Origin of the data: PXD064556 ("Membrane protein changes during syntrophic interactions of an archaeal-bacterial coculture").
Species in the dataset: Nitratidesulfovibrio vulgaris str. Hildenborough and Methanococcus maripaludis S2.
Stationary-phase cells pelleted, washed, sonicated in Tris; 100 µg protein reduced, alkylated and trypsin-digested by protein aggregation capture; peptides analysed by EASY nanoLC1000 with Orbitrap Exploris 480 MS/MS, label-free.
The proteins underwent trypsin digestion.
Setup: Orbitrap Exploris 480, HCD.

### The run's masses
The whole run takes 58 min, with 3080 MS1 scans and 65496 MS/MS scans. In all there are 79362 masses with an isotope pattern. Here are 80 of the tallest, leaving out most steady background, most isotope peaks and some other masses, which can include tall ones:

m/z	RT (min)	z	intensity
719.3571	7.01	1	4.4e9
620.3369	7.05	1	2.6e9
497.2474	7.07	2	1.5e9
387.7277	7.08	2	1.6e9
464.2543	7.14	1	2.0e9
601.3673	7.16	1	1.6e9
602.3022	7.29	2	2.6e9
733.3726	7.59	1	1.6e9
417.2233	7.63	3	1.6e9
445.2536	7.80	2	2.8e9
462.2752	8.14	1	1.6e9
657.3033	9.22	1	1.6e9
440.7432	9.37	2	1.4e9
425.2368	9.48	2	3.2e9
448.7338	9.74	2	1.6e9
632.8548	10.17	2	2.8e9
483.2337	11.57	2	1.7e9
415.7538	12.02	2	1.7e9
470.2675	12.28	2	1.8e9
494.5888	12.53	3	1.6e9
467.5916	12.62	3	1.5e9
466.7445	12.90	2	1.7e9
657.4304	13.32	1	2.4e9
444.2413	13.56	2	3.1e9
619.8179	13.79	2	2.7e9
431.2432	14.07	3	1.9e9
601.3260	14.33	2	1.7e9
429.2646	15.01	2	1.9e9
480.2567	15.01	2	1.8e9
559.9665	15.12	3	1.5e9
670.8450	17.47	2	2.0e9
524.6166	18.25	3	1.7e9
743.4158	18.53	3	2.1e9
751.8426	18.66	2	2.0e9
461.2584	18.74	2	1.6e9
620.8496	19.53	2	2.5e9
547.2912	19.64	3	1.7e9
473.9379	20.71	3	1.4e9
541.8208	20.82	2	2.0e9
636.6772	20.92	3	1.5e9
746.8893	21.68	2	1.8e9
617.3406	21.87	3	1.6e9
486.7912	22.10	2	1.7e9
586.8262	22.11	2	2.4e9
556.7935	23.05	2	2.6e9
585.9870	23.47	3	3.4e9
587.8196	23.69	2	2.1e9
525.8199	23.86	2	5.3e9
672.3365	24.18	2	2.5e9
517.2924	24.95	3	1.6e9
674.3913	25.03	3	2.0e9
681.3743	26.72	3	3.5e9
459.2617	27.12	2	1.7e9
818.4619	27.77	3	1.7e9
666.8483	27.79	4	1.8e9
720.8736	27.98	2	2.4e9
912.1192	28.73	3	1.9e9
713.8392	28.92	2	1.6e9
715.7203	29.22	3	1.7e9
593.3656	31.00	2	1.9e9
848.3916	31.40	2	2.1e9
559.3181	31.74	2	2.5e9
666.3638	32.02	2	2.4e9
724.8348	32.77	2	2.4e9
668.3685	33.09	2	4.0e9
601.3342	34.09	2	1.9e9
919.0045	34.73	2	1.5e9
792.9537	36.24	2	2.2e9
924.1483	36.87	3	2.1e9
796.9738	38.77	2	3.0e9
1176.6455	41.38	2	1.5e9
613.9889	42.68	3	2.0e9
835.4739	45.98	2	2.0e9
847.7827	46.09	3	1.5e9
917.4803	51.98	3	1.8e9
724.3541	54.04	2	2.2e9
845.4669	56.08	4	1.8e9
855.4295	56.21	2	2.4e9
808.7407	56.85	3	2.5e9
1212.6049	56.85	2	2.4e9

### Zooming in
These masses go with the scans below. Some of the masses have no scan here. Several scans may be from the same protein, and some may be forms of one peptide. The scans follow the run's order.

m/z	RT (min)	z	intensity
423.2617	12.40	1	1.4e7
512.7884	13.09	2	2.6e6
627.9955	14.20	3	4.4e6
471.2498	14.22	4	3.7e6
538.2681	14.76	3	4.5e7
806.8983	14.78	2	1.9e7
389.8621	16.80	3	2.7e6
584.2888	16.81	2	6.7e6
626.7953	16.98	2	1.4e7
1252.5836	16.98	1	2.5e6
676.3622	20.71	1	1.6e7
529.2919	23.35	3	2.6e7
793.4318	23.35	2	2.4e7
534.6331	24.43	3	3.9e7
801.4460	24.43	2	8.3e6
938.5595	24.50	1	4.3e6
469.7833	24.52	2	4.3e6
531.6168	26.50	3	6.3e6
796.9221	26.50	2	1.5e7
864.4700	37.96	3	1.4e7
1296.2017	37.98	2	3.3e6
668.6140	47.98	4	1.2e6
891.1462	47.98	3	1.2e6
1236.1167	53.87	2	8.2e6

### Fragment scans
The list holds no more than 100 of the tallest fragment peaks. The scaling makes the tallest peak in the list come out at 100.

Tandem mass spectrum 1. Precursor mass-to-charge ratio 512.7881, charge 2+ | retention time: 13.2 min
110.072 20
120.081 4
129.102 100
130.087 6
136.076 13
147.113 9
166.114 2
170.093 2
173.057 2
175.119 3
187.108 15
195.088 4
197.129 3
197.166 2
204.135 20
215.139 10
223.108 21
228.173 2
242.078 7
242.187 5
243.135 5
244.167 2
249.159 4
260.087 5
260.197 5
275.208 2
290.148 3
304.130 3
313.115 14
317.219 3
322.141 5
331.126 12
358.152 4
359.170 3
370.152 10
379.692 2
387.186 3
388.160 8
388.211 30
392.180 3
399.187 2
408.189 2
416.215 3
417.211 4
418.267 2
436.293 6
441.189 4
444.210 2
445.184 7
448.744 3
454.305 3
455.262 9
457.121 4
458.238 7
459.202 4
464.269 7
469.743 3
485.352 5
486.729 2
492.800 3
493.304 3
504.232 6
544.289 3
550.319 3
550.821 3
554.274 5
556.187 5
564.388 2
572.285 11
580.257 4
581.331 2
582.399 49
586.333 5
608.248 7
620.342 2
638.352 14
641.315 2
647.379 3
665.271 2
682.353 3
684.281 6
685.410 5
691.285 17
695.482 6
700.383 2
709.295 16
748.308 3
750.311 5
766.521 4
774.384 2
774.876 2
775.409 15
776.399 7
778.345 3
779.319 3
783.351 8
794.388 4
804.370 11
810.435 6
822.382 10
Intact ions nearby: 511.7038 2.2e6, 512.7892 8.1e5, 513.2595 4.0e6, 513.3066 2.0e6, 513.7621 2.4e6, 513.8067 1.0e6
Sequences that fit:
1) TLKEYDKK 55%
Assigned peaks: 129.10 -> y1-H2O; 136.08 -> immonium Y; 215.14 -> b2; 147.11 -> y1; 130.09 -> y1-NH3; 810.44 -> y6; 197.13 -> b2-H2O; 275.21 -> y2
Probable co-eluting peptide: DGSAIPPLKK, 2+, precursor 513.30. Ions: 173.06 -> b2; 260.09 -> b3; 331.13 -> b4; 444.21 -> b5; 582.40 -> y5; 695.48 -> y6; 766.52 -> y7

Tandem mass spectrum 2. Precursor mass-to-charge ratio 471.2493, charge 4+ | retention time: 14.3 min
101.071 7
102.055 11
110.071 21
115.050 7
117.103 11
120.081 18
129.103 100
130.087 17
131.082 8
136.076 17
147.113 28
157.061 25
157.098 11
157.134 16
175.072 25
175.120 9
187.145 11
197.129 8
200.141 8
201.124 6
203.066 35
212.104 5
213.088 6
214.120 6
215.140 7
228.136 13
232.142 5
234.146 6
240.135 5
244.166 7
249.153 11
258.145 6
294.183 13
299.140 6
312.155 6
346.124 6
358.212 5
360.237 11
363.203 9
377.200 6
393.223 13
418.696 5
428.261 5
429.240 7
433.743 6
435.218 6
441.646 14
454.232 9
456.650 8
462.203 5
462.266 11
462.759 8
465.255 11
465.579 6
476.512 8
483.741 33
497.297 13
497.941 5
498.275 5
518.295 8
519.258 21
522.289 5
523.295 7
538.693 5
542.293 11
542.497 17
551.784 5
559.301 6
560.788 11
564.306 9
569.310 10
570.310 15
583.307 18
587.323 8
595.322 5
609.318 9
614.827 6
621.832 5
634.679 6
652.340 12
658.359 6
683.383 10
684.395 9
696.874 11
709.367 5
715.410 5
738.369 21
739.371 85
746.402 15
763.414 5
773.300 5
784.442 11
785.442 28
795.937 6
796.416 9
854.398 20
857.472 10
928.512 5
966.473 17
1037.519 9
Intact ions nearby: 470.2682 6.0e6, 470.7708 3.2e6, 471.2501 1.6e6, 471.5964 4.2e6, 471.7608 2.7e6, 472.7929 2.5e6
Sequences that fit:
1) IRTSEKEFEPFNKEK 90%
Assigned peaks: 129.10 -> y1-H2O; 147.11 -> y1; 120.08 -> immonium F; 130.09 -> y1-NH3; 102.06 -> immonium E; 560.79 -> b9++; 569.31 -> b5-H2O; 609.32 -> b10++; 518.30 -> y4; 587.32 -> b5; 258.15 -> y2-H2O; 551.78 -> b9-H2O++; 715.41 -> b6; 358.21 -> b6++

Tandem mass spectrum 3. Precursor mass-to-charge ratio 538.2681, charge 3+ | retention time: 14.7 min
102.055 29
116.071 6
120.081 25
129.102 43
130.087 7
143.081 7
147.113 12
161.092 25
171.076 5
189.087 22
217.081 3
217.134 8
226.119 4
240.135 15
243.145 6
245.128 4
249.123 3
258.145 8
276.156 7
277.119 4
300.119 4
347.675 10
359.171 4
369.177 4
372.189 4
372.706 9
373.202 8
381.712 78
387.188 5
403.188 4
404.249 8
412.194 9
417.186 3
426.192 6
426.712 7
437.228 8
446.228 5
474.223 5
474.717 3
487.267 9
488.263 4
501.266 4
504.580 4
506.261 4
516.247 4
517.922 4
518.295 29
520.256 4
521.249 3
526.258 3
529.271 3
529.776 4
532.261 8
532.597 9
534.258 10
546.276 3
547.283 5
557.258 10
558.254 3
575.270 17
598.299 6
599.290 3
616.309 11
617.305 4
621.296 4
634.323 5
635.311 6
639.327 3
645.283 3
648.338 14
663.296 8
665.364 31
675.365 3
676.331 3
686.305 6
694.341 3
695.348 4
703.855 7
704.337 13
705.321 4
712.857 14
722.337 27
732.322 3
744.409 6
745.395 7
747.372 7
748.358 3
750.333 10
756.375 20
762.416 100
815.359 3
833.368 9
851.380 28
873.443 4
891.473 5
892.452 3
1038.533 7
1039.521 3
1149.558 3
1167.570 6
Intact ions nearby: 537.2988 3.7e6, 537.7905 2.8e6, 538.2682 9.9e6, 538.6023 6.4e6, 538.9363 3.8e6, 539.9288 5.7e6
Against scan 2, the neutral mass is about 269.19 Da lighter. Recurring here: that scan's y1 and y4. Moved by the same mass, divided by the ion's charge: that scan's b6 to 446.23 (b4 here), b9++ to 426.19 (b7++ here), b10++ to 474.72 (b8++ here).
Sequences that fit:
1) TSEKEFEPFNKEK 99%
Assigned peaks: 762.42 -> y6; 381.71 -> y6++; 129.10 -> y1-H2O; 665.36 -> y5; 518.30 -> y4; 102.06 -> immonium E; 851.38 -> b7; 722.34 -> b6; 120.08 -> immonium F; 161.09 -> a2; 189.09 -> b2; 756.38 -> y12++; 575.27 -> b5; 712.86 -> y11++; 648.34 -> y10++; 147.11 -> y1; 616.31 -> internal PFNKE; 557.26 -> b5-H2O; 534.26 -> internal EKEF; 532.60 -> p-NH3+++; 372.71 -> y6-H2O++; 487.27 -> internal PFNK; 833.37 -> b7-H2O; 532.26 -> p-H2O+++; 437.23 -> y7-H2O++; 373.20 -> y6-NH3++; 217.13 -> internal PF-CO; 258.15 -> y2-H2O; 404.25 -> y3; 703.86 -> y11-H2O++; 130.09 -> y1-NH3; 745.40 -> y6-NH3; 747.37 -> y12-H2O++; 1038.53 -> y8; 276.16 -> y2; 1167.57 -> y9; 426.19 -> b7++; 243.15 -> internal NK; 744.41 -> y6-H2O; 171.08 -> b2-H2O; 474.22 -> internal SEKE; 446.23 -> b4; 387.19 -> internal EKE; 359.17 -> internal PFN; 372.19 -> internal NKE; 501.27 -> y4-NH3; 369.18 -> internal EKE-H2O; 277.12 -> internal EF; 873.44 -> y7-H2O; 245.13 -> internal PF; 300.12 -> b3-H2O; 1149.56 -> y9-H2O; 694.34 -> a6; 249.12 -> internal EF-CO; 639.33 -> y10-H2O++; 417.19 -> b7-H2O++; 217.08 -> internal SE; 474.72 -> b8++

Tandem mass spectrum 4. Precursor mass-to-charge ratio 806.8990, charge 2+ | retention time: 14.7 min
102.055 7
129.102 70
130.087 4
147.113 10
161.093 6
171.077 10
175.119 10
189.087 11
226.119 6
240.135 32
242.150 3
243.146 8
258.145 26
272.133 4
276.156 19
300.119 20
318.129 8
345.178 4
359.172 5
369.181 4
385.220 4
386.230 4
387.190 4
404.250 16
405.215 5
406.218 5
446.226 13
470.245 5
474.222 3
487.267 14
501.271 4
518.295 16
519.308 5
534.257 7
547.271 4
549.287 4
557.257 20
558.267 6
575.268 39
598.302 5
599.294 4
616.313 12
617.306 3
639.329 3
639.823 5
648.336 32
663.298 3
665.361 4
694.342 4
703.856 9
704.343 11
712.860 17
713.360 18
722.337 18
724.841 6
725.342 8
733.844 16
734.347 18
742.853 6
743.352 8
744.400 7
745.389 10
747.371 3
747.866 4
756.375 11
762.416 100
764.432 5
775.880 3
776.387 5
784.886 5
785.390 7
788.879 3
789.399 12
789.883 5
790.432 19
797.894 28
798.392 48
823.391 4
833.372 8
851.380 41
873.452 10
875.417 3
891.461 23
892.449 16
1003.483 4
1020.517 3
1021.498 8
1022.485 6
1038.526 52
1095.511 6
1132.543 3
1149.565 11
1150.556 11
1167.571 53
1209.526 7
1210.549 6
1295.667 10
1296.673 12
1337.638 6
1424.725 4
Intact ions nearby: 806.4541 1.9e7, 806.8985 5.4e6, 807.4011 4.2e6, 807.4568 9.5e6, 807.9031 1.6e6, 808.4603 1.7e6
Same neutral mass as scan 3, in a different charge state and at about the same time. The peaks in common include scan 3's y4, y5, y6, y8, y9, y10++, y11++ and y12++.
Sequences that fit:
1) TSEKEFEPFNKEK 99%
Assigned peaks: 762.42 -> y6; 129.10 -> y1-H2O; 1167.57 -> y9; 1038.53 -> y8; 798.39 -> p-NH3++; 851.38 -> b7; 575.27 -> b5; 648.34 -> y10++; 797.89 -> p-H2O++; 258.15 -> y2-H2O; 891.46 -> y7; 300.12 -> b3-H2O; 557.26 -> b5-H2O; 276.16 -> y2; 722.34 -> b6; 713.36 -> y11++ isotope; 734.35 -> b12++ isotope; 712.86 -> y11++; 518.30 -> y4; 733.84 -> b12++; 404.25 -> y3; 487.27 -> internal PFNK; 446.23 -> b4; 616.31 -> internal PFNKE; 1296.67 -> y10 isotope; 756.38 -> y12++; 1149.57 -> y9-H2O; 189.09 -> b2; 704.34 -> y11-NH3++; 745.39 -> y6-NH3; 171.08 -> b2-H2O; 873.45 -> y7-H2O; 1295.67 -> y10; 147.11 -> y1; 703.86 -> y11-H2O++; 1021.50 -> y8-NH3; 318.13 -> b3; 243.15 -> internal NK; 833.37 -> b7-H2O; 725.34 -> b12-H2O++ isotope; 102.06 -> immonium E; 534.26 -> internal EKEF; 744.40 -> y6-H2O; 161.09 -> a2; 1095.51 -> b9; 724.84 -> b12-H2O++; 1337.64 -> b11; 359.17 -> internal PFN; 639.82 -> y10-NH3++; 405.22 -> internal KEF; 369.18 -> internal EKE-H2O; 387.19 -> internal EKE; 665.36 -> y5; 694.34 -> a6; 747.87 -> y12-NH3++; 130.09 -> y1-NH3; 823.39 -> a7; 501.27 -> y4-NH3; 345.18 -> internal SEK; 547.27 -> a5; 747.37 -> y12-H2O++; 474.22 -> internal SEKE; 639.33 -> y10-H2O++; 1020.52 -> y8-H2O

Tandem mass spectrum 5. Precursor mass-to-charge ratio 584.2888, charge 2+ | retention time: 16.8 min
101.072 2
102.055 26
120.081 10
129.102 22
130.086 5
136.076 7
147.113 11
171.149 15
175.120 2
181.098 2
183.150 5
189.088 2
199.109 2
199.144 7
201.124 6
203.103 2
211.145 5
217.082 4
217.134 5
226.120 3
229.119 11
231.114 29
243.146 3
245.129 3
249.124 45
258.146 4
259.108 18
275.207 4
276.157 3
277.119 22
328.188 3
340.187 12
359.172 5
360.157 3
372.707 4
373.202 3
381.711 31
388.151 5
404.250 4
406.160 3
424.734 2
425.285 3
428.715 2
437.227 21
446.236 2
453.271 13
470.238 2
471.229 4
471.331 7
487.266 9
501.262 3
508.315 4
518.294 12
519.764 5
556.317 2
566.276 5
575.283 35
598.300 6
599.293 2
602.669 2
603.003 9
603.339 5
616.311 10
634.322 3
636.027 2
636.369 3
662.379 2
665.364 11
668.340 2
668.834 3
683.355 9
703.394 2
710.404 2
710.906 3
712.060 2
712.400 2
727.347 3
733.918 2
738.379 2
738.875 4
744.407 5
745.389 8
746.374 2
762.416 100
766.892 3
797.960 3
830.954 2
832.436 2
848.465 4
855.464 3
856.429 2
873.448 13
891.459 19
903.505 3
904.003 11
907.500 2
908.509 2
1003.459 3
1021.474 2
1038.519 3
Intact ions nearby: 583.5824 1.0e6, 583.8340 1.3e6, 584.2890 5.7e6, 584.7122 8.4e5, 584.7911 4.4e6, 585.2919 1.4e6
Relative to scan 3, the neutral mass is about 445.22 Da lighter. Shared peaks include that scan's y1, y2, y3, y4, y5, y6, y6++ and y8. Moved by the same mass: that scan's b6 to 277.12 (b2 here), b7 to 406.16 (b3 here).
Sequences that fit:
1) EFEPFNKEK 99%
Assigned peaks: 762.42 -> y6; 249.12 -> a2; 575.28 -> p-H2O++; 381.71 -> y6++; 102.06 -> a1; 277.12 -> b2; 129.10 -> y1-H2O; 437.23 -> y7-H2O++; 891.46 -> y7; 259.11 -> b2-H2O; 873.45 -> y7-H2O; 518.29 -> y4; 147.11 -> y1; 665.36 -> y5; 120.08 -> immonium F; 616.31 -> internal PFNKE; 487.27 -> internal PFNK; 745.39 -> y6-NH3; 130.09 -> y1-NH3; 744.41 -> y6-H2O; 388.15 -> b3-H2O; 217.13 -> internal PF-CO; 359.17 -> internal PFN; 519.76 -> y8++; 372.71 -> y6-H2O++; 258.15 -> y2-H2O; 404.25 -> y3; 406.16 -> b3; 243.15 -> internal NK; 276.16 -> y2; 1038.52 -> y8; 373.20 -> y6-NH3++; 245.13 -> internal PF; 501.26 -> y4-NH3; 1003.46 -> b8-H2O; 1021.47 -> b8; 446.24 -> y7++

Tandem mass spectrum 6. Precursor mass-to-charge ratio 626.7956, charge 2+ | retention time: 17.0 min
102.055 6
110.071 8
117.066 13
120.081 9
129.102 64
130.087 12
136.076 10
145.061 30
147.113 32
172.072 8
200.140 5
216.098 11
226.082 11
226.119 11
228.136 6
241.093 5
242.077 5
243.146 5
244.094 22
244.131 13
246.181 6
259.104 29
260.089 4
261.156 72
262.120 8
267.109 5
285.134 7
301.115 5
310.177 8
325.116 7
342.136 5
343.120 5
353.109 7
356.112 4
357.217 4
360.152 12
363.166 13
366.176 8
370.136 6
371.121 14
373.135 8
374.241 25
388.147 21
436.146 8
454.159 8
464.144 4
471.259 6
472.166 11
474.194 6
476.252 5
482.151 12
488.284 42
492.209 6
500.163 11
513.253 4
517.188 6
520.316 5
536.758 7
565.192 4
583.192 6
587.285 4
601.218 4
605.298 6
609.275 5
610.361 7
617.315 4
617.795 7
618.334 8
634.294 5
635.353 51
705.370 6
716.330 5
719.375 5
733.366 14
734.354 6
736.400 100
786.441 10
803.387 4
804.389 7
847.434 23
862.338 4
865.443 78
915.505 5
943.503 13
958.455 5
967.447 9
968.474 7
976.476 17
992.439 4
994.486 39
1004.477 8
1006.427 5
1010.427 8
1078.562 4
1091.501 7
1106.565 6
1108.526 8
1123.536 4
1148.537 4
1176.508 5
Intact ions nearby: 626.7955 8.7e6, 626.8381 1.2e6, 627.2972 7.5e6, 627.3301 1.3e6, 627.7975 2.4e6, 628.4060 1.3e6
Sequences that fit:
1) SGNEETFNINK 99%
Assigned peaks: 736.40 -> y6; 865.44 -> y7; 261.16 -> y2; 129.10 -> y1-H2O; 635.35 -> y5; 488.28 -> y4; 994.49 -> y8; 147.11 -> y1; 145.06 -> b2; 259.10 -> b3; 374.24 -> y3; 847.43 -> y7-H2O; 244.09 -> internal NE; 388.15 -> b4; 976.48 -> y8-H2O; 371.12 -> b4-NH3; 244.13 -> y2-NH3; 117.07 -> a2; 363.17 -> internal TFN; 130.09 -> y1-NH3; 360.15 -> a4; 216.10 -> internal NE-CO; 226.08 -> internal NE-H2O; 500.16 -> b5-NH3; 120.08 -> immonium F; 1108.53 -> y9; 172.07 -> internal GN; 373.14 -> internal NEE; 262.12 -> internal FN; 617.80 -> p-H2O++; 1091.50 -> y9-NH3; 102.06 -> immonium E; 370.14 -> b4-H2O; 471.26 -> y4-NH3; 517.19 -> b5; 228.14 -> internal NI; 492.21 -> internal ETFN; 476.25 -> internal TFNI; 242.08 -> b3-NH3; 200.14 -> internal NI-CO; 301.12 -> internal GNE; 719.38 -> y6-NH3; 241.09 -> b3-H2O; 243.15 -> y2-H2O; 357.22 -> y3-NH3; 601.22 -> b6-NH3; 992.44 -> b9

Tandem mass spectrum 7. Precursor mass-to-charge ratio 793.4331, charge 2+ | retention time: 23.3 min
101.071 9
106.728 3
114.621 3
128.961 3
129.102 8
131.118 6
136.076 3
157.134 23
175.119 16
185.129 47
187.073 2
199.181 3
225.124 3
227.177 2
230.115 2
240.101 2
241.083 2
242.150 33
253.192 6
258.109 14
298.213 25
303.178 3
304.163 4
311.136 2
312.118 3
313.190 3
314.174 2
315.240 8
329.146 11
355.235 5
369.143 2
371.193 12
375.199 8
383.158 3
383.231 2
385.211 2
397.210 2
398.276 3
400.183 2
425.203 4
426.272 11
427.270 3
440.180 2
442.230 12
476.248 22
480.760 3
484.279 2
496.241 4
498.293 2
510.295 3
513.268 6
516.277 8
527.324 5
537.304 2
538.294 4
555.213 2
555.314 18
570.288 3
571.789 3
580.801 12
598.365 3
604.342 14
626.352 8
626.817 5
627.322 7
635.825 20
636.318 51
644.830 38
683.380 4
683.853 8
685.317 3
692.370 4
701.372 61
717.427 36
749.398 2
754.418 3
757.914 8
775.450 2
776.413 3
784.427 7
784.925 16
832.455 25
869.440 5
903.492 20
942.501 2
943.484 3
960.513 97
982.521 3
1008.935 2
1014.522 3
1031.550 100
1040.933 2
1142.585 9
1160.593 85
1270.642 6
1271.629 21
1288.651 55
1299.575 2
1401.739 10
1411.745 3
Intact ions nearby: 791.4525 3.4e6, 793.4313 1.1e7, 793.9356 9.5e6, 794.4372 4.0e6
Sequences that fit:
1) ALIQEAGADLKTAER 99%
Assigned peaks: 1031.55 -> y10; 960.51 -> y9; 1160.59 -> y11; 701.37 -> y13++; 1288.65 -> y12; 636.32 -> y12-NH3++; 185.13 -> b2; 644.83 -> y12++; 717.43 -> y6; 242.15 -> internal IQ; 832.46 -> y7; 298.21 -> b3; 157.13 -> a2; 476.25 -> y4; 1271.63 -> y12-NH3; 635.83 -> y12-H2O++; 903.49 -> y8; 555.31 -> b5; 784.93 -> p-NH3++; 175.12 -> y1; 604.34 -> y5; 258.11 -> internal QE; 371.19 -> internal IQE; 580.80 -> y11++; 442.23 -> internal IQEA; 329.15 -> internal QEA; 426.27 -> b4; 1401.74 -> y13; 1142.59 -> y11-H2O; 101.07 -> immonium Q; 375.20 -> y3; 757.91 -> y14++; 516.28 -> y10++; 626.35 -> b6; 784.43 -> p-H2O++; 1270.64 -> y12-H2O; 527.32 -> a5; 869.44 -> b9; 355.24 -> internal LIQ; 538.29 -> b5-NH3; 692.37 -> y13-H2O++; 683.38 -> b7; 304.16 -> y2; 982.52 -> b10; 754.42 -> b8; 943.48 -> y9-NH3; 480.76 -> y9++; 199.18 -> internal LI-CO; 398.28 -> a4; 1411.75 -> b14; 571.79 -> y11-H2O++; 1014.52 -> y10-NH3; 311.14 -> internal QEA-H2O; 227.18 -> internal LI; 942.50 -> y9-H2O; 230.12 -> internal QE-CO; 484.28 -> internal LIQE; 187.07 -> internal AD; 537.30 -> b5-H2O; 240.10 -> internal QE-H2O; 749.40 -> y14-NH3++

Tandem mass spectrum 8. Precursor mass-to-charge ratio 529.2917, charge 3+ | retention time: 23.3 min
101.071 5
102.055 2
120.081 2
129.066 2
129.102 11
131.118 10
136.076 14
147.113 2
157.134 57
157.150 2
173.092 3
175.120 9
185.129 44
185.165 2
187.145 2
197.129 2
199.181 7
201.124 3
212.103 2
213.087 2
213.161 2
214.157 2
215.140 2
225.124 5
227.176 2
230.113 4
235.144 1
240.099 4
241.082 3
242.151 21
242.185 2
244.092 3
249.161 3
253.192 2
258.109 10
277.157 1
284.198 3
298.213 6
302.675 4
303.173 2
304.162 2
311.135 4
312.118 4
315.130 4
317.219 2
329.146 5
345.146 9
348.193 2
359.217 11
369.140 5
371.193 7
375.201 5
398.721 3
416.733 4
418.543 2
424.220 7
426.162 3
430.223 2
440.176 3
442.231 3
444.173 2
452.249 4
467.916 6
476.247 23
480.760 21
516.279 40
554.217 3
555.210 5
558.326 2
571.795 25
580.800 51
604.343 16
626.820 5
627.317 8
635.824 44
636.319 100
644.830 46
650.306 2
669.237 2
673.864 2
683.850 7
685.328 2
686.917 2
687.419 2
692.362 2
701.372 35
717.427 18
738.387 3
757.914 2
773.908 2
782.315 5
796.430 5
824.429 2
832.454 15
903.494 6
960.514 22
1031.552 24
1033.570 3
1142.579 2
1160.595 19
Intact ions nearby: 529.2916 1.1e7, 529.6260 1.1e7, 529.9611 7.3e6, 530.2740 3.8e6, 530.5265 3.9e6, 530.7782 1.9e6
Same neutral mass as scan 7, in a different charge state and at about the same time. The peaks in common include that scan's y9++, y10, y10++, y11, y11++, y12++, y13++ and y14++.
Sequences that fit:
1) ALIQEAGADLKTAER 99%
Assigned peaks: 636.32 -> y12-NH3++; 157.13 -> a2; 580.80 -> y11++; 644.83 -> y12++; 185.13 -> b2; 635.82 -> y12-H2O++; 516.28 -> y10++; 701.37 -> y13++; 571.80 -> y11-H2O++; 1031.55 -> y10; 476.25 -> y4; 960.51 -> y9; 480.76 -> y9++; 242.15 -> internal IQ; 1160.60 -> y11; 717.43 -> y6; 604.34 -> y5; 832.45 -> y7; 359.22 -> y6++; 258.11 -> internal QE; 175.12 -> y1; 199.18 -> internal LI-CO; 371.19 -> internal IQE; 467.92 -> y13+++; 903.49 -> y8; 298.21 -> b3; 329.15 -> internal QEA; 375.20 -> y3; 101.07 -> immonium Q; 416.73 -> y7++; 230.11 -> y4-NH3++; 315.13 -> internal AGAD; 240.10 -> internal QE-H2O; 452.25 -> y8++; 311.14 -> internal QEA-H2O; 302.68 -> y5++; 244.09 -> internal GAD; 173.09 -> internal TA; 442.23 -> internal IQEA; 430.22 -> y12+++; 1142.58 -> y11-H2O; 227.18 -> internal LI; 304.16 -> y2; 102.06 -> immonium E; 214.16 -> internal IQ-CO; 129.07 -> internal AG; 242.19 -> internal LK; 692.36 -> y13-H2O++; 757.91 -> y14++

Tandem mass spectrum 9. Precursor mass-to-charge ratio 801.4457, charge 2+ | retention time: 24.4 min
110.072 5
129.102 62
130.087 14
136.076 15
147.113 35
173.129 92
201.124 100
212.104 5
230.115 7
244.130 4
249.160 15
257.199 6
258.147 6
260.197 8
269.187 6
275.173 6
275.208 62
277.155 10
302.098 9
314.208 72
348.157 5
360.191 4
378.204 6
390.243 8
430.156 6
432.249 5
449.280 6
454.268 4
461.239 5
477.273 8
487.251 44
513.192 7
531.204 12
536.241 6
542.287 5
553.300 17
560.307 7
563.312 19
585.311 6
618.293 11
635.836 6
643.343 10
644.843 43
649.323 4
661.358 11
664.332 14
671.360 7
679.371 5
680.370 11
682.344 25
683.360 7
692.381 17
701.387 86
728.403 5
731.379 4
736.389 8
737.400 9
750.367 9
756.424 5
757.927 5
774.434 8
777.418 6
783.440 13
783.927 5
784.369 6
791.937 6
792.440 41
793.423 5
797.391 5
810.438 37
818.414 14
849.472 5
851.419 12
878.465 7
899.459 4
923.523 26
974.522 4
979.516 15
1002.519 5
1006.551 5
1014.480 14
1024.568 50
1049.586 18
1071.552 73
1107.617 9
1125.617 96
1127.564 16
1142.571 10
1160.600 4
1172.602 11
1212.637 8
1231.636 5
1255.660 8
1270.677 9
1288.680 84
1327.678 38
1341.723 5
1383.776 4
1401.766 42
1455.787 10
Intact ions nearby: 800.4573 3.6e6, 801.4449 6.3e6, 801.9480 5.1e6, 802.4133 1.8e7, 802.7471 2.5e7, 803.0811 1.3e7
Sequences that fit:
1) SILYTTLKEYDKK 99%
Assigned peaks: 201.12 -> b2; 1125.62 -> y9; 173.13 -> a2; 701.39 -> y11++; 1288.68 -> y10; 314.21 -> b3; 129.10 -> y1-H2O; 275.21 -> y2; 1024.57 -> y8; 644.84 -> y10++; 1401.77 -> y11; 1327.68 -> b11; 810.44 -> y6; 147.11 -> y1; 923.52 -> y7; 682.34 -> y5; 563.31 -> y9++; 1049.59 -> b9; 553.30 -> y4; 692.38 -> y11-H2O++; 249.16 -> internal LY-CO; 136.08 -> immonium Y; 130.09 -> y1-NH3; 661.36 -> b6-H2O; 1455.79 -> b12; 277.16 -> internal LY; 1270.68 -> y10-H2O; 477.27 -> b4; 774.43 -> b7-H2O; 560.31 -> b5-H2O; 635.84 -> y10-H2O++; 258.15 -> internal KE; 257.20 -> y2-H2O; 449.28 -> a4; 378.20 -> internal LYT; 757.93 -> y12++; 1006.55 -> y8-H2O; 679.37 -> b6; 244.13 -> internal DK; 360.19 -> internal LYT-H2O

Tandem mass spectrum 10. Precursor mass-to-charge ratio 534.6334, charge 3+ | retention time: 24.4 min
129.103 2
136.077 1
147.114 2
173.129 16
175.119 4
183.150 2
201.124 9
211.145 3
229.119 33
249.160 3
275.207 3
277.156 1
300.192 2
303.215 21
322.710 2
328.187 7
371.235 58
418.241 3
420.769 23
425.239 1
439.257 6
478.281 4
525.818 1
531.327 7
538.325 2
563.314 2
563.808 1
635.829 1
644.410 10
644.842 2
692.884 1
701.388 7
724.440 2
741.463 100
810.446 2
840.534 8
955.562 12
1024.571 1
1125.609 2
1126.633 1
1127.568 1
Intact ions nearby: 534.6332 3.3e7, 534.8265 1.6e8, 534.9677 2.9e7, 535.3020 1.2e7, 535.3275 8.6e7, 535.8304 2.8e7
Same neutral mass as scan 9, in a different charge state and at about the same time. Recurring here: that scan's y1, y2, y6, y8, y9, y9++, y10++ and y11++.
Sequences that fit:
1) SILYTTLKEYDKK 90%
Assigned peaks: 173.13 -> a2; 201.12 -> b2; 701.39 -> y11++; 275.21 -> y2; 644.84 -> y10++; 563.31 -> y9++; 1125.61 -> y9; 129.10 -> y1-H2O; 147.11 -> y1; 810.45 -> y6; 692.88 -> y11-NH3++; 1024.57 -> y8; 277.16 -> y4++; 136.08 -> immonium Y; 635.83 -> y10-H2O++
Probable co-eluting peptide: IDVPLIDKR, 2+, precursor 534.83. Ions: 175.12 -> y1; 229.12 -> b2; 303.22 -> y2; 328.19 -> b3; 418.24 -> y3; 425.24 -> b4; 531.33 -> y4; 538.33 -> b5; 644.41 -> y5; 741.46 -> y6; 840.53 -> y7; 955.56 -> y8

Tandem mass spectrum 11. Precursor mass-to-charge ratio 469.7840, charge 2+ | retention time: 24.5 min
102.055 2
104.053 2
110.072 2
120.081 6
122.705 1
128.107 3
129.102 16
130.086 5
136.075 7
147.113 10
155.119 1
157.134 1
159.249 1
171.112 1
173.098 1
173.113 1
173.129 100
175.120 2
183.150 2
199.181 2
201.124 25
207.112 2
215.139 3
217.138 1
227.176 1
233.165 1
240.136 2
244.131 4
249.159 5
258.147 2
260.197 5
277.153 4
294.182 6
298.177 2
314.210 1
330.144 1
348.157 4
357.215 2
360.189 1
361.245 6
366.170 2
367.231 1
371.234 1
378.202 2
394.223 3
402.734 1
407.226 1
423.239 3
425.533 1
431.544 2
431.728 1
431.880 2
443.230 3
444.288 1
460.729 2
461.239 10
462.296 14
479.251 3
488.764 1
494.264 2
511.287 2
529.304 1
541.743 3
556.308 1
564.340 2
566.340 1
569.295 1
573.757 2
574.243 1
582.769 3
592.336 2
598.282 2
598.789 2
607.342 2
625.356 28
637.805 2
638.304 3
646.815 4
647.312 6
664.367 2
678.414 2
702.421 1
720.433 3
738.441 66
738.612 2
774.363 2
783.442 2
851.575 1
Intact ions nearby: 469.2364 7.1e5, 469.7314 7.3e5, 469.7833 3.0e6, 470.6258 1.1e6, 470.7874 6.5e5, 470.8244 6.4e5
Relative to scan 9, the neutral mass is about 663.32 Da lighter. Shared peaks include scan 9's b2, b3 and y1. Moved by the same mass: that scan's y7 to 260.20 (y2 here), y8 to 361.25 (y3 here), y9 to 462.30 (y4 here), y10 to 625.36 (y5 here), y11 to 738.44 (y6 here).
Sequences that fit:
1) SILYTTLK 99%
Assigned peaks: 173.13 -> a2; 738.44 -> y6; 625.36 -> y5; 201.12 -> b2; 129.10 -> y1-H2O; 462.30 -> y4; 147.11 -> y1; 136.08 -> immonium Y; 361.25 -> y3; 260.20 -> y2; 249.16 -> internal LY-CO; 130.09 -> y1-NH3; 277.15 -> internal LY; 479.25 -> internal LYTT; 215.14 -> internal TL; 720.43 -> y6-H2O; 607.34 -> y5-H2O; 199.18 -> internal IL-CO; 378.20 -> internal LYT; 360.19 -> internal LYT-H2O; 227.18 -> internal IL; 314.21 -> b3

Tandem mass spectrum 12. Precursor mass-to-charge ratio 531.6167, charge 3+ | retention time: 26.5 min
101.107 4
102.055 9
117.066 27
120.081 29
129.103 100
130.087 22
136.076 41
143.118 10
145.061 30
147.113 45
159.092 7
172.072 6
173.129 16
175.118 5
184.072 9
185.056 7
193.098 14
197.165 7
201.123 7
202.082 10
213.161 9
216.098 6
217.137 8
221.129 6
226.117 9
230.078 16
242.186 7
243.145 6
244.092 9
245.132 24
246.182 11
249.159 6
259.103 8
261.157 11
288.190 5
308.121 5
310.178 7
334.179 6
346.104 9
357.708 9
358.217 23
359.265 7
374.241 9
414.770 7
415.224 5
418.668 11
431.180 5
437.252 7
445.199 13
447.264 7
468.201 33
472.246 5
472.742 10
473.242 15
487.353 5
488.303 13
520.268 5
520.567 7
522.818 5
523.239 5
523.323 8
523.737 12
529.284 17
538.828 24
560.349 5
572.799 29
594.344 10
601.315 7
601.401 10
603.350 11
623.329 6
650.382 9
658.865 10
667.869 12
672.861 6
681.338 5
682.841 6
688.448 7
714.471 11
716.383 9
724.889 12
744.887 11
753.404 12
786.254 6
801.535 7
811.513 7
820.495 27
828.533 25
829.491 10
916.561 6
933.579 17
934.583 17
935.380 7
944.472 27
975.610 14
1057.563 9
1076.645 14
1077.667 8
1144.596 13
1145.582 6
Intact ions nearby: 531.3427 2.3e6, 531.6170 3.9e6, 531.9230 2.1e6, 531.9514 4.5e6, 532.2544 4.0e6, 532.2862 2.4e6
Against scan 6, the neutral mass is about 340.25 Da heavier. Recurring here: scan 6's b2, b3 and y1. Moved by the same mass: that scan's y2 to 601.40 (y5 here), y4 to 828.53 (y7 here), y6 to 1076.65 (y9 here).
Sequences that fit:
1) SGNEETFNINKLVK 99%
Assigned peaks: 129.10 -> y1-H2O; 147.11 -> y1; 145.06 -> b2; 120.08 -> immonium F; 117.07 -> a2; 828.53 -> y7; 538.83 -> y9++; 130.09 -> y1-NH3; 1076.65 -> y9; 488.30 -> y8++; 753.40 -> y13++; 667.87 -> y11++; 724.89 -> y12++; 744.89 -> y13-NH3++; 246.18 -> y2; 603.35 -> y10++; 658.87 -> y11-H2O++; 601.40 -> y5; 594.34 -> y10-H2O++; 102.06 -> immonium E; 716.38 -> y12-NH3++; 259.10 -> b3; 359.27 -> y3; 414.77 -> y7++; 811.51 -> y7-NH3; 101.11 -> immonium K
Probable co-eluting peptide: NDGYSLDDIKYYK, 3+, precursor 531.92. Ions: 230.08 -> b2; 310.18 -> y2; 473.24 -> y3; 944.47 -> y7; 1057.56 -> y8; 1144.60 -> y9

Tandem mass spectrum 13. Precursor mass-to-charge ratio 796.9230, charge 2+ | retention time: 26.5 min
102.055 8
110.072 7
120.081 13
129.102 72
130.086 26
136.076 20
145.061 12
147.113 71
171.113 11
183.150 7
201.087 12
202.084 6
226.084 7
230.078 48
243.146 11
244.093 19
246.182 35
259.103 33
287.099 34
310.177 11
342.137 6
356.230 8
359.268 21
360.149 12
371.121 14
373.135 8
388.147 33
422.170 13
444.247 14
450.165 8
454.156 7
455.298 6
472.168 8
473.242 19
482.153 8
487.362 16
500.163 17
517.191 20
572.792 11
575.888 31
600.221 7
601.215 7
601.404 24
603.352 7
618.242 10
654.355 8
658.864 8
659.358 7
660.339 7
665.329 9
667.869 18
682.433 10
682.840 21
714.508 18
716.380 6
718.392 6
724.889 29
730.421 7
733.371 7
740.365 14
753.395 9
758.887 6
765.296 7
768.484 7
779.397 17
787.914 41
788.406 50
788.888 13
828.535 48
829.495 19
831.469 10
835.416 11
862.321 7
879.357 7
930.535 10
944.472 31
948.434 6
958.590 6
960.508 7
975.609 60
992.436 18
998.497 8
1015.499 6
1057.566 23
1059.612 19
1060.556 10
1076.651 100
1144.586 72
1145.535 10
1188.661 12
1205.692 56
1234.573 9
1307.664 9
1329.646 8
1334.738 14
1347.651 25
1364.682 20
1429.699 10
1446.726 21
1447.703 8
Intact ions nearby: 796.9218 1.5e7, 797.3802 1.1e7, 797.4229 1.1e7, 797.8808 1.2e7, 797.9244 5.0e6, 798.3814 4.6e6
The same neutral mass as scan 12, at another charge and at about the same time. Shared peaks include scan 12's y3, y5, y7, y9, y10++, y11++, y12++ and y13++.
Sequences that fit:
1) SGNEETFNINKLVK 99%
Assigned peaks: 1076.65 -> y9; 129.10 -> y1-H2O; 147.11 -> y1; 975.61 -> y8; 1205.69 -> y10; 788.41 -> p-NH3++; 828.54 -> y7; 787.91 -> p-H2O++; 246.18 -> y2; 259.10 -> b3; 388.15 -> b4; 724.89 -> y12++; 130.09 -> y1-NH3; 1347.65 -> b12; 601.40 -> y5; 1446.73 -> b13; 359.27 -> y3; 517.19 -> b5; 1059.61 -> y9-NH3; 244.09 -> internal NE; 667.87 -> y11++; 992.44 -> b9; 500.16 -> b5-NH3; 487.36 -> y4; 371.12 -> b4-NH3; 1334.74 -> y11; 120.08 -> immonium F; 1188.66 -> y10-NH3; 145.06 -> b2; 243.15 -> internal NK; 618.24 -> b6; 1429.70 -> b13-NH3; 1234.57 -> b11; 753.40 -> y13++; 665.33 -> b12-H2O++; 102.06 -> immonium E; 658.86 -> y11-H2O++; 1329.65 -> b12-H2O; 373.14 -> internal NEE; 356.23 -> internal INK; 600.22 -> b6-H2O; 879.36 -> b8; 862.32 -> b8-NH3; 603.35 -> y10++; 659.36 -> y11-NH3++; 601.22 -> b6-NH3; 226.08 -> internal NE-H2O; 716.38 -> y12-NH3++; 455.30 -> internal NKLV
Probable co-eluting peptide: NDGYSLDDIKYYK, 2+, precursor 797.38. Ions: 230.08 -> b2; 287.10 -> b3; 310.18 -> y2; 450.17 -> b4; 473.24 -> y3; 944.47 -> y7; 1057.57 -> y8; 1144.59 -> y9; 1307.66 -> y10; 1364.68 -> y11

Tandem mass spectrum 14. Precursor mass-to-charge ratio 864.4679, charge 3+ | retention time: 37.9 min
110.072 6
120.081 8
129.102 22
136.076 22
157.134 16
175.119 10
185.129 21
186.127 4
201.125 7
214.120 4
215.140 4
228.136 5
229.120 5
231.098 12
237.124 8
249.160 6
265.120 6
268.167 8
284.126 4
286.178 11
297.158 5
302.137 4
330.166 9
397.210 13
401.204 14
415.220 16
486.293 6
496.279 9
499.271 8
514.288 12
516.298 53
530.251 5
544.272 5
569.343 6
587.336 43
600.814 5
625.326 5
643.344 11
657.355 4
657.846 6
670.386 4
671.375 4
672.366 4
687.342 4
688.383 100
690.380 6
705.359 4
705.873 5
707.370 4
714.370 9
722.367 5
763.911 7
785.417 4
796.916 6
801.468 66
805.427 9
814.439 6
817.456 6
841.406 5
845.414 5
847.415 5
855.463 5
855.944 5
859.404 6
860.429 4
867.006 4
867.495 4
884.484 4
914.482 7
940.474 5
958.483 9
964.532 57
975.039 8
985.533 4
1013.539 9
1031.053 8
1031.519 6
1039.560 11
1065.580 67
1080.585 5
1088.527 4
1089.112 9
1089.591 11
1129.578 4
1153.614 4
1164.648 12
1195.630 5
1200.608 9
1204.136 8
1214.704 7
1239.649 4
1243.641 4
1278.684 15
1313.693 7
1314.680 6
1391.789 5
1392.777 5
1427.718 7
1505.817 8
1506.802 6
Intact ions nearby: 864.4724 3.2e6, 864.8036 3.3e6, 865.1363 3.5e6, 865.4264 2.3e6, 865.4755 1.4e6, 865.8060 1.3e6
Sequences that fit:
1) IATEVESEVKNLNVTYLTAPMIR 99%
Assigned peaks: 688.38 -> y6; 1065.58 -> y9; 801.47 -> y7; 964.53 -> y8; 516.30 -> y4; 587.34 -> y5; 136.08 -> immonium Y; 185.13 -> b2; 157.13 -> a2; 415.22 -> b4; 1278.68 -> y11; 401.20 -> internal ATEV; 397.21 -> b4-H2O; 514.29 -> b5; 1164.65 -> y10; 231.10 -> internal TE; 286.18 -> b3; 1039.56 -> y18++; 175.12 -> y1; 714.37 -> b13++; 1200.61 -> b11; 496.28 -> b5-H2O; 958.48 -> b9; 330.17 -> internal TEV; 805.43 -> b15-H2O++; 1204.14 -> y21++; 268.17 -> b3-H2O; 499.27 -> y4-NH3; 1505.82 -> y13; 237.12 -> internal TY-CO; 975.04 -> y17++; 1031.05 -> y18-NH3++; 763.91 -> b14++; 201.13 -> internal VT; 1313.69 -> b12; 1427.72 -> b13; 859.40 -> b8; 265.12 -> internal TY; 486.29 -> a5; 817.46 -> y14++; 814.44 -> b15++; 228.14 -> internal NL; 841.41 -> b8-H2O; 1080.59 -> y19-NH3++; 229.12 -> internal EV; 1195.63 -> y21-NH3++; 625.33 -> b6-H2O; 1391.79 -> y12; 940.47 -> b9-H2O; 600.81 -> b11++; 705.87 -> b13-NH3++; 1153.61 -> y20++; 215.14 -> internal LT; 302.14 -> internal ATE; 214.12 -> internal NV; 1239.65 -> y22++; 867.01 -> y15++; 705.36 -> b13-H2O++; 284.13 -> internal ATE-H2O; 657.36 -> b12++

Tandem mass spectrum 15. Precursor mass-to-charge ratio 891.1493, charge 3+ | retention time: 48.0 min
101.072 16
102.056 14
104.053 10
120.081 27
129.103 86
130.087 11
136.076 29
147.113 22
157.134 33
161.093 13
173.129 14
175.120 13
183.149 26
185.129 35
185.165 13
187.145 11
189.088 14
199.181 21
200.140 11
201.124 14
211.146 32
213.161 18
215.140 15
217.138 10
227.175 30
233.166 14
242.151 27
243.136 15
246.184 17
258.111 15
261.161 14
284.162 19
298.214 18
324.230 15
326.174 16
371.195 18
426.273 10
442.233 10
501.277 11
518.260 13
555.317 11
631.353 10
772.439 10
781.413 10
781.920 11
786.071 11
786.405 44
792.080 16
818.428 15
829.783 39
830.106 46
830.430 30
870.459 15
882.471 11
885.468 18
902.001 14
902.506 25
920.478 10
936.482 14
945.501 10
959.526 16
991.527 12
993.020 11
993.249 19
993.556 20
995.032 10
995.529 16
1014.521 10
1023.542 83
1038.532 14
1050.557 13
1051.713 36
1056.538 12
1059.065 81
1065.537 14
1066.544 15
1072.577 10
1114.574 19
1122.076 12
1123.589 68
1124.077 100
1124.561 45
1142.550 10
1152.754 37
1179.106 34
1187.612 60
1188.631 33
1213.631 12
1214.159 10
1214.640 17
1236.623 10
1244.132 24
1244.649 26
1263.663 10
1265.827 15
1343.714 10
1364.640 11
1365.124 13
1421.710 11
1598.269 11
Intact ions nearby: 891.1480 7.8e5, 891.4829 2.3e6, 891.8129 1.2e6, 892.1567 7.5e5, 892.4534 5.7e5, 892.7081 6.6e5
Against scan 8, the neutral mass is about 1085.57 Da heavier. The peaks in common include scan 8's b2 and b3. Moved by the same mass, divided by the ion's charge: scan 8's y6++ to 902.00 (y16++ here), y7++ to 959.53 (y17++ here), y8++ to 995.03 (y18++ here), y9++ to 1023.54 (y19++ here), y10++ to 1059.07 (y20++ here).
Sequences that fit:
1) ALIQEAGADLKTAERIATEVESEVK 99%
Assigned peaks: 129.10 -> y1-H2O; 1023.54 -> y19++; 1059.07 -> y20++; 1123.59 -> y21++; 1187.61 -> y22++; 185.13 -> b2; 1179.11 -> y22-NH3++; 157.13 -> a2; 902.51 -> y16++ isotope; 147.11 -> y1; 1114.57 -> y21-H2O++; 885.47 -> p-NH3+++; 371.20 -> internal IQE; 298.21 -> b3; 246.18 -> y2; 792.08 -> y22+++; 995.53 -> y18++ isotope; 101.07 -> immonium Q; 959.53 -> y17++; 258.11 -> internal EAG; 102.06 -> immonium E; 902.00 -> y16++; 1050.56 -> y20-NH3++; 1213.63 -> b23++; 991.53 -> b19++; 781.92 -> y14++ isotope; 130.09 -> y1-NH3; 555.32 -> b5; 995.03 -> y18++; 442.23 -> internal IQEA; 426.27 -> b4; 781.41 -> y14++

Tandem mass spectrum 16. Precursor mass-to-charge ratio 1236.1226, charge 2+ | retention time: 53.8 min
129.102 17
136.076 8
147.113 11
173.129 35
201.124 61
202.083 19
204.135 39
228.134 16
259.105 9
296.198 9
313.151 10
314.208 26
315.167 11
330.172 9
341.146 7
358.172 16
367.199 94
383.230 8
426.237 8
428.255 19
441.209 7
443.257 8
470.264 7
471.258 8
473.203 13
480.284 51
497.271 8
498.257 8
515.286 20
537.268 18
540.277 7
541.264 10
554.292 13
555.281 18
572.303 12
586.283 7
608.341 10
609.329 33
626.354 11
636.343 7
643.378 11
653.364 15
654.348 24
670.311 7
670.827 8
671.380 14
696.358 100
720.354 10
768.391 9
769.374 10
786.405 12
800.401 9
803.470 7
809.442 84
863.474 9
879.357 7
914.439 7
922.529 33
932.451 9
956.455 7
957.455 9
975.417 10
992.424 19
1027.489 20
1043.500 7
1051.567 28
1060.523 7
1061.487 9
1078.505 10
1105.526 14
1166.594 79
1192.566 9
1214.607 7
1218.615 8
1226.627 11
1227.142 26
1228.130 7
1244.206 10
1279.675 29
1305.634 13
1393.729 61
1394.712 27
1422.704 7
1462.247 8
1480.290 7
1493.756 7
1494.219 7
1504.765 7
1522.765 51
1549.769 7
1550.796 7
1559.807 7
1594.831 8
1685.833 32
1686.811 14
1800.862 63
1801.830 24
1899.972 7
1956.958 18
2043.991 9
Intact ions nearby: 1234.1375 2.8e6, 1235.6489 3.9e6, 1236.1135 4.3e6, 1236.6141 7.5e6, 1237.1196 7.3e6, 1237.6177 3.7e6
Sequences that fit:
1) SLLNSGVDYENIDEILSEIYGK 99%
Assigned peaks: 696.36 -> y6; 367.20 -> y3; 809.44 -> y7; 1166.59 -> y10; 1800.86 -> y15; 201.12 -> b2; 1393.73 -> y12; 480.28 -> y4; 1522.77 -> y13; 204.14 -> y2; 173.13 -> a2; 922.53 -> y8; 609.33 -> y5; 1685.83 -> y14; 1279.68 -> y11; 1051.57 -> y9; 314.21 -> b3; 654.35 -> b7-NH3; 515.29 -> b5; 202.08 -> internal NS; 428.26 -> b4; 1956.96 -> y17; 555.28 -> b6-NH3; 129.10 -> y1-H2O; 358.17 -> internal NSGV; 228.13 -> internal LN; 653.36 -> b7-H2O; 671.38 -> b7; 1305.63 -> b12; 554.29 -> b6-H2O; 786.41 -> b8; 572.30 -> b6; 315.17 -> internal LNS; 147.11 -> y1; 643.38 -> a7; 1078.51 -> b10; 769.37 -> b8-NH3; 768.39 -> b8-H2O; 2043.99 -> y18; 1061.49 -> b10-NH3; 1192.57 -> b11; 259.11 -> internal NSG; 932.45 -> b9-NH3; 296.20 -> b3-H2O; 497.27 -> b5-H2O; 136.08 -> immonium Y; 498.26 -> b5-NH3; 1504.77 -> y13-H2O

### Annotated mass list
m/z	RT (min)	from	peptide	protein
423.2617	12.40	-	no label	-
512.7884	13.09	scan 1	TLKEYDKK (uncertain)	nrdD, if the peptide is right
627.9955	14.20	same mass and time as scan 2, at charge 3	IRTSEKEFEPFNKEK	nrdD
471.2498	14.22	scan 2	IRTSEKEFEPFNKEK	nrdD
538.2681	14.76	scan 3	TSEKEFEPFNKEK	nrdD
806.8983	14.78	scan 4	TSEKEFEPFNKEK	nrdD
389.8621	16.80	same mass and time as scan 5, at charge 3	EFEPFNKEK	nrdD
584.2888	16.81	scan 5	EFEPFNKEK	nrdD
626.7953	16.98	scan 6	SGNEETFNINK	nrdD
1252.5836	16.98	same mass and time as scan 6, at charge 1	SGNEETFNINK	nrdD
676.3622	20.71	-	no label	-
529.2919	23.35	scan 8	ALIQEAGADLKTAER	nrdD
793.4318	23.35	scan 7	ALIQEAGADLKTAER	nrdD
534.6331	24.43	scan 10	SILYTTLKEYDKK	nrdD
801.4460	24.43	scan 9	SILYTTLKEYDKK	nrdD
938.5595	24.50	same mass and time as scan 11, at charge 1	SILYTTLK	nrdD
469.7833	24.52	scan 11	SILYTTLK	nrdD
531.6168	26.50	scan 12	SGNEETFNINKLVK	nrdD
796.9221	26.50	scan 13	SGNEETFNINKLVK	nrdD
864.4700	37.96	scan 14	IATEVESEVKNLNVTYLTAPMIR	nrdD
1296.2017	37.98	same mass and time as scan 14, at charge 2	IATEVESEVKNLNVTYLTAPMIR	nrdD
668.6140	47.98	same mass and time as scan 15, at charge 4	ALIQEAGADLKTAERIATEVESEVK	nrdD
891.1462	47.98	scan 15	ALIQEAGADLKTAERIATEVESEVK	nrdD
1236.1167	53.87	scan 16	SLLNSGVDYENIDEILSEIYGK	nrdD

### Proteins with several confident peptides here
- Scans 2, 3, 4, 5, 6, 7, 8, 9, 10, 11, 12, 13, 14, 15 and 16: 11 peptides of Anaerobic Ribonucleoside-triphosphate reductase (nrdD, Q6M0P2). These scans cover residues 18-53, 65-77, 94-108 and 112-149 of its 770 residues. Scan 1 may belong here too.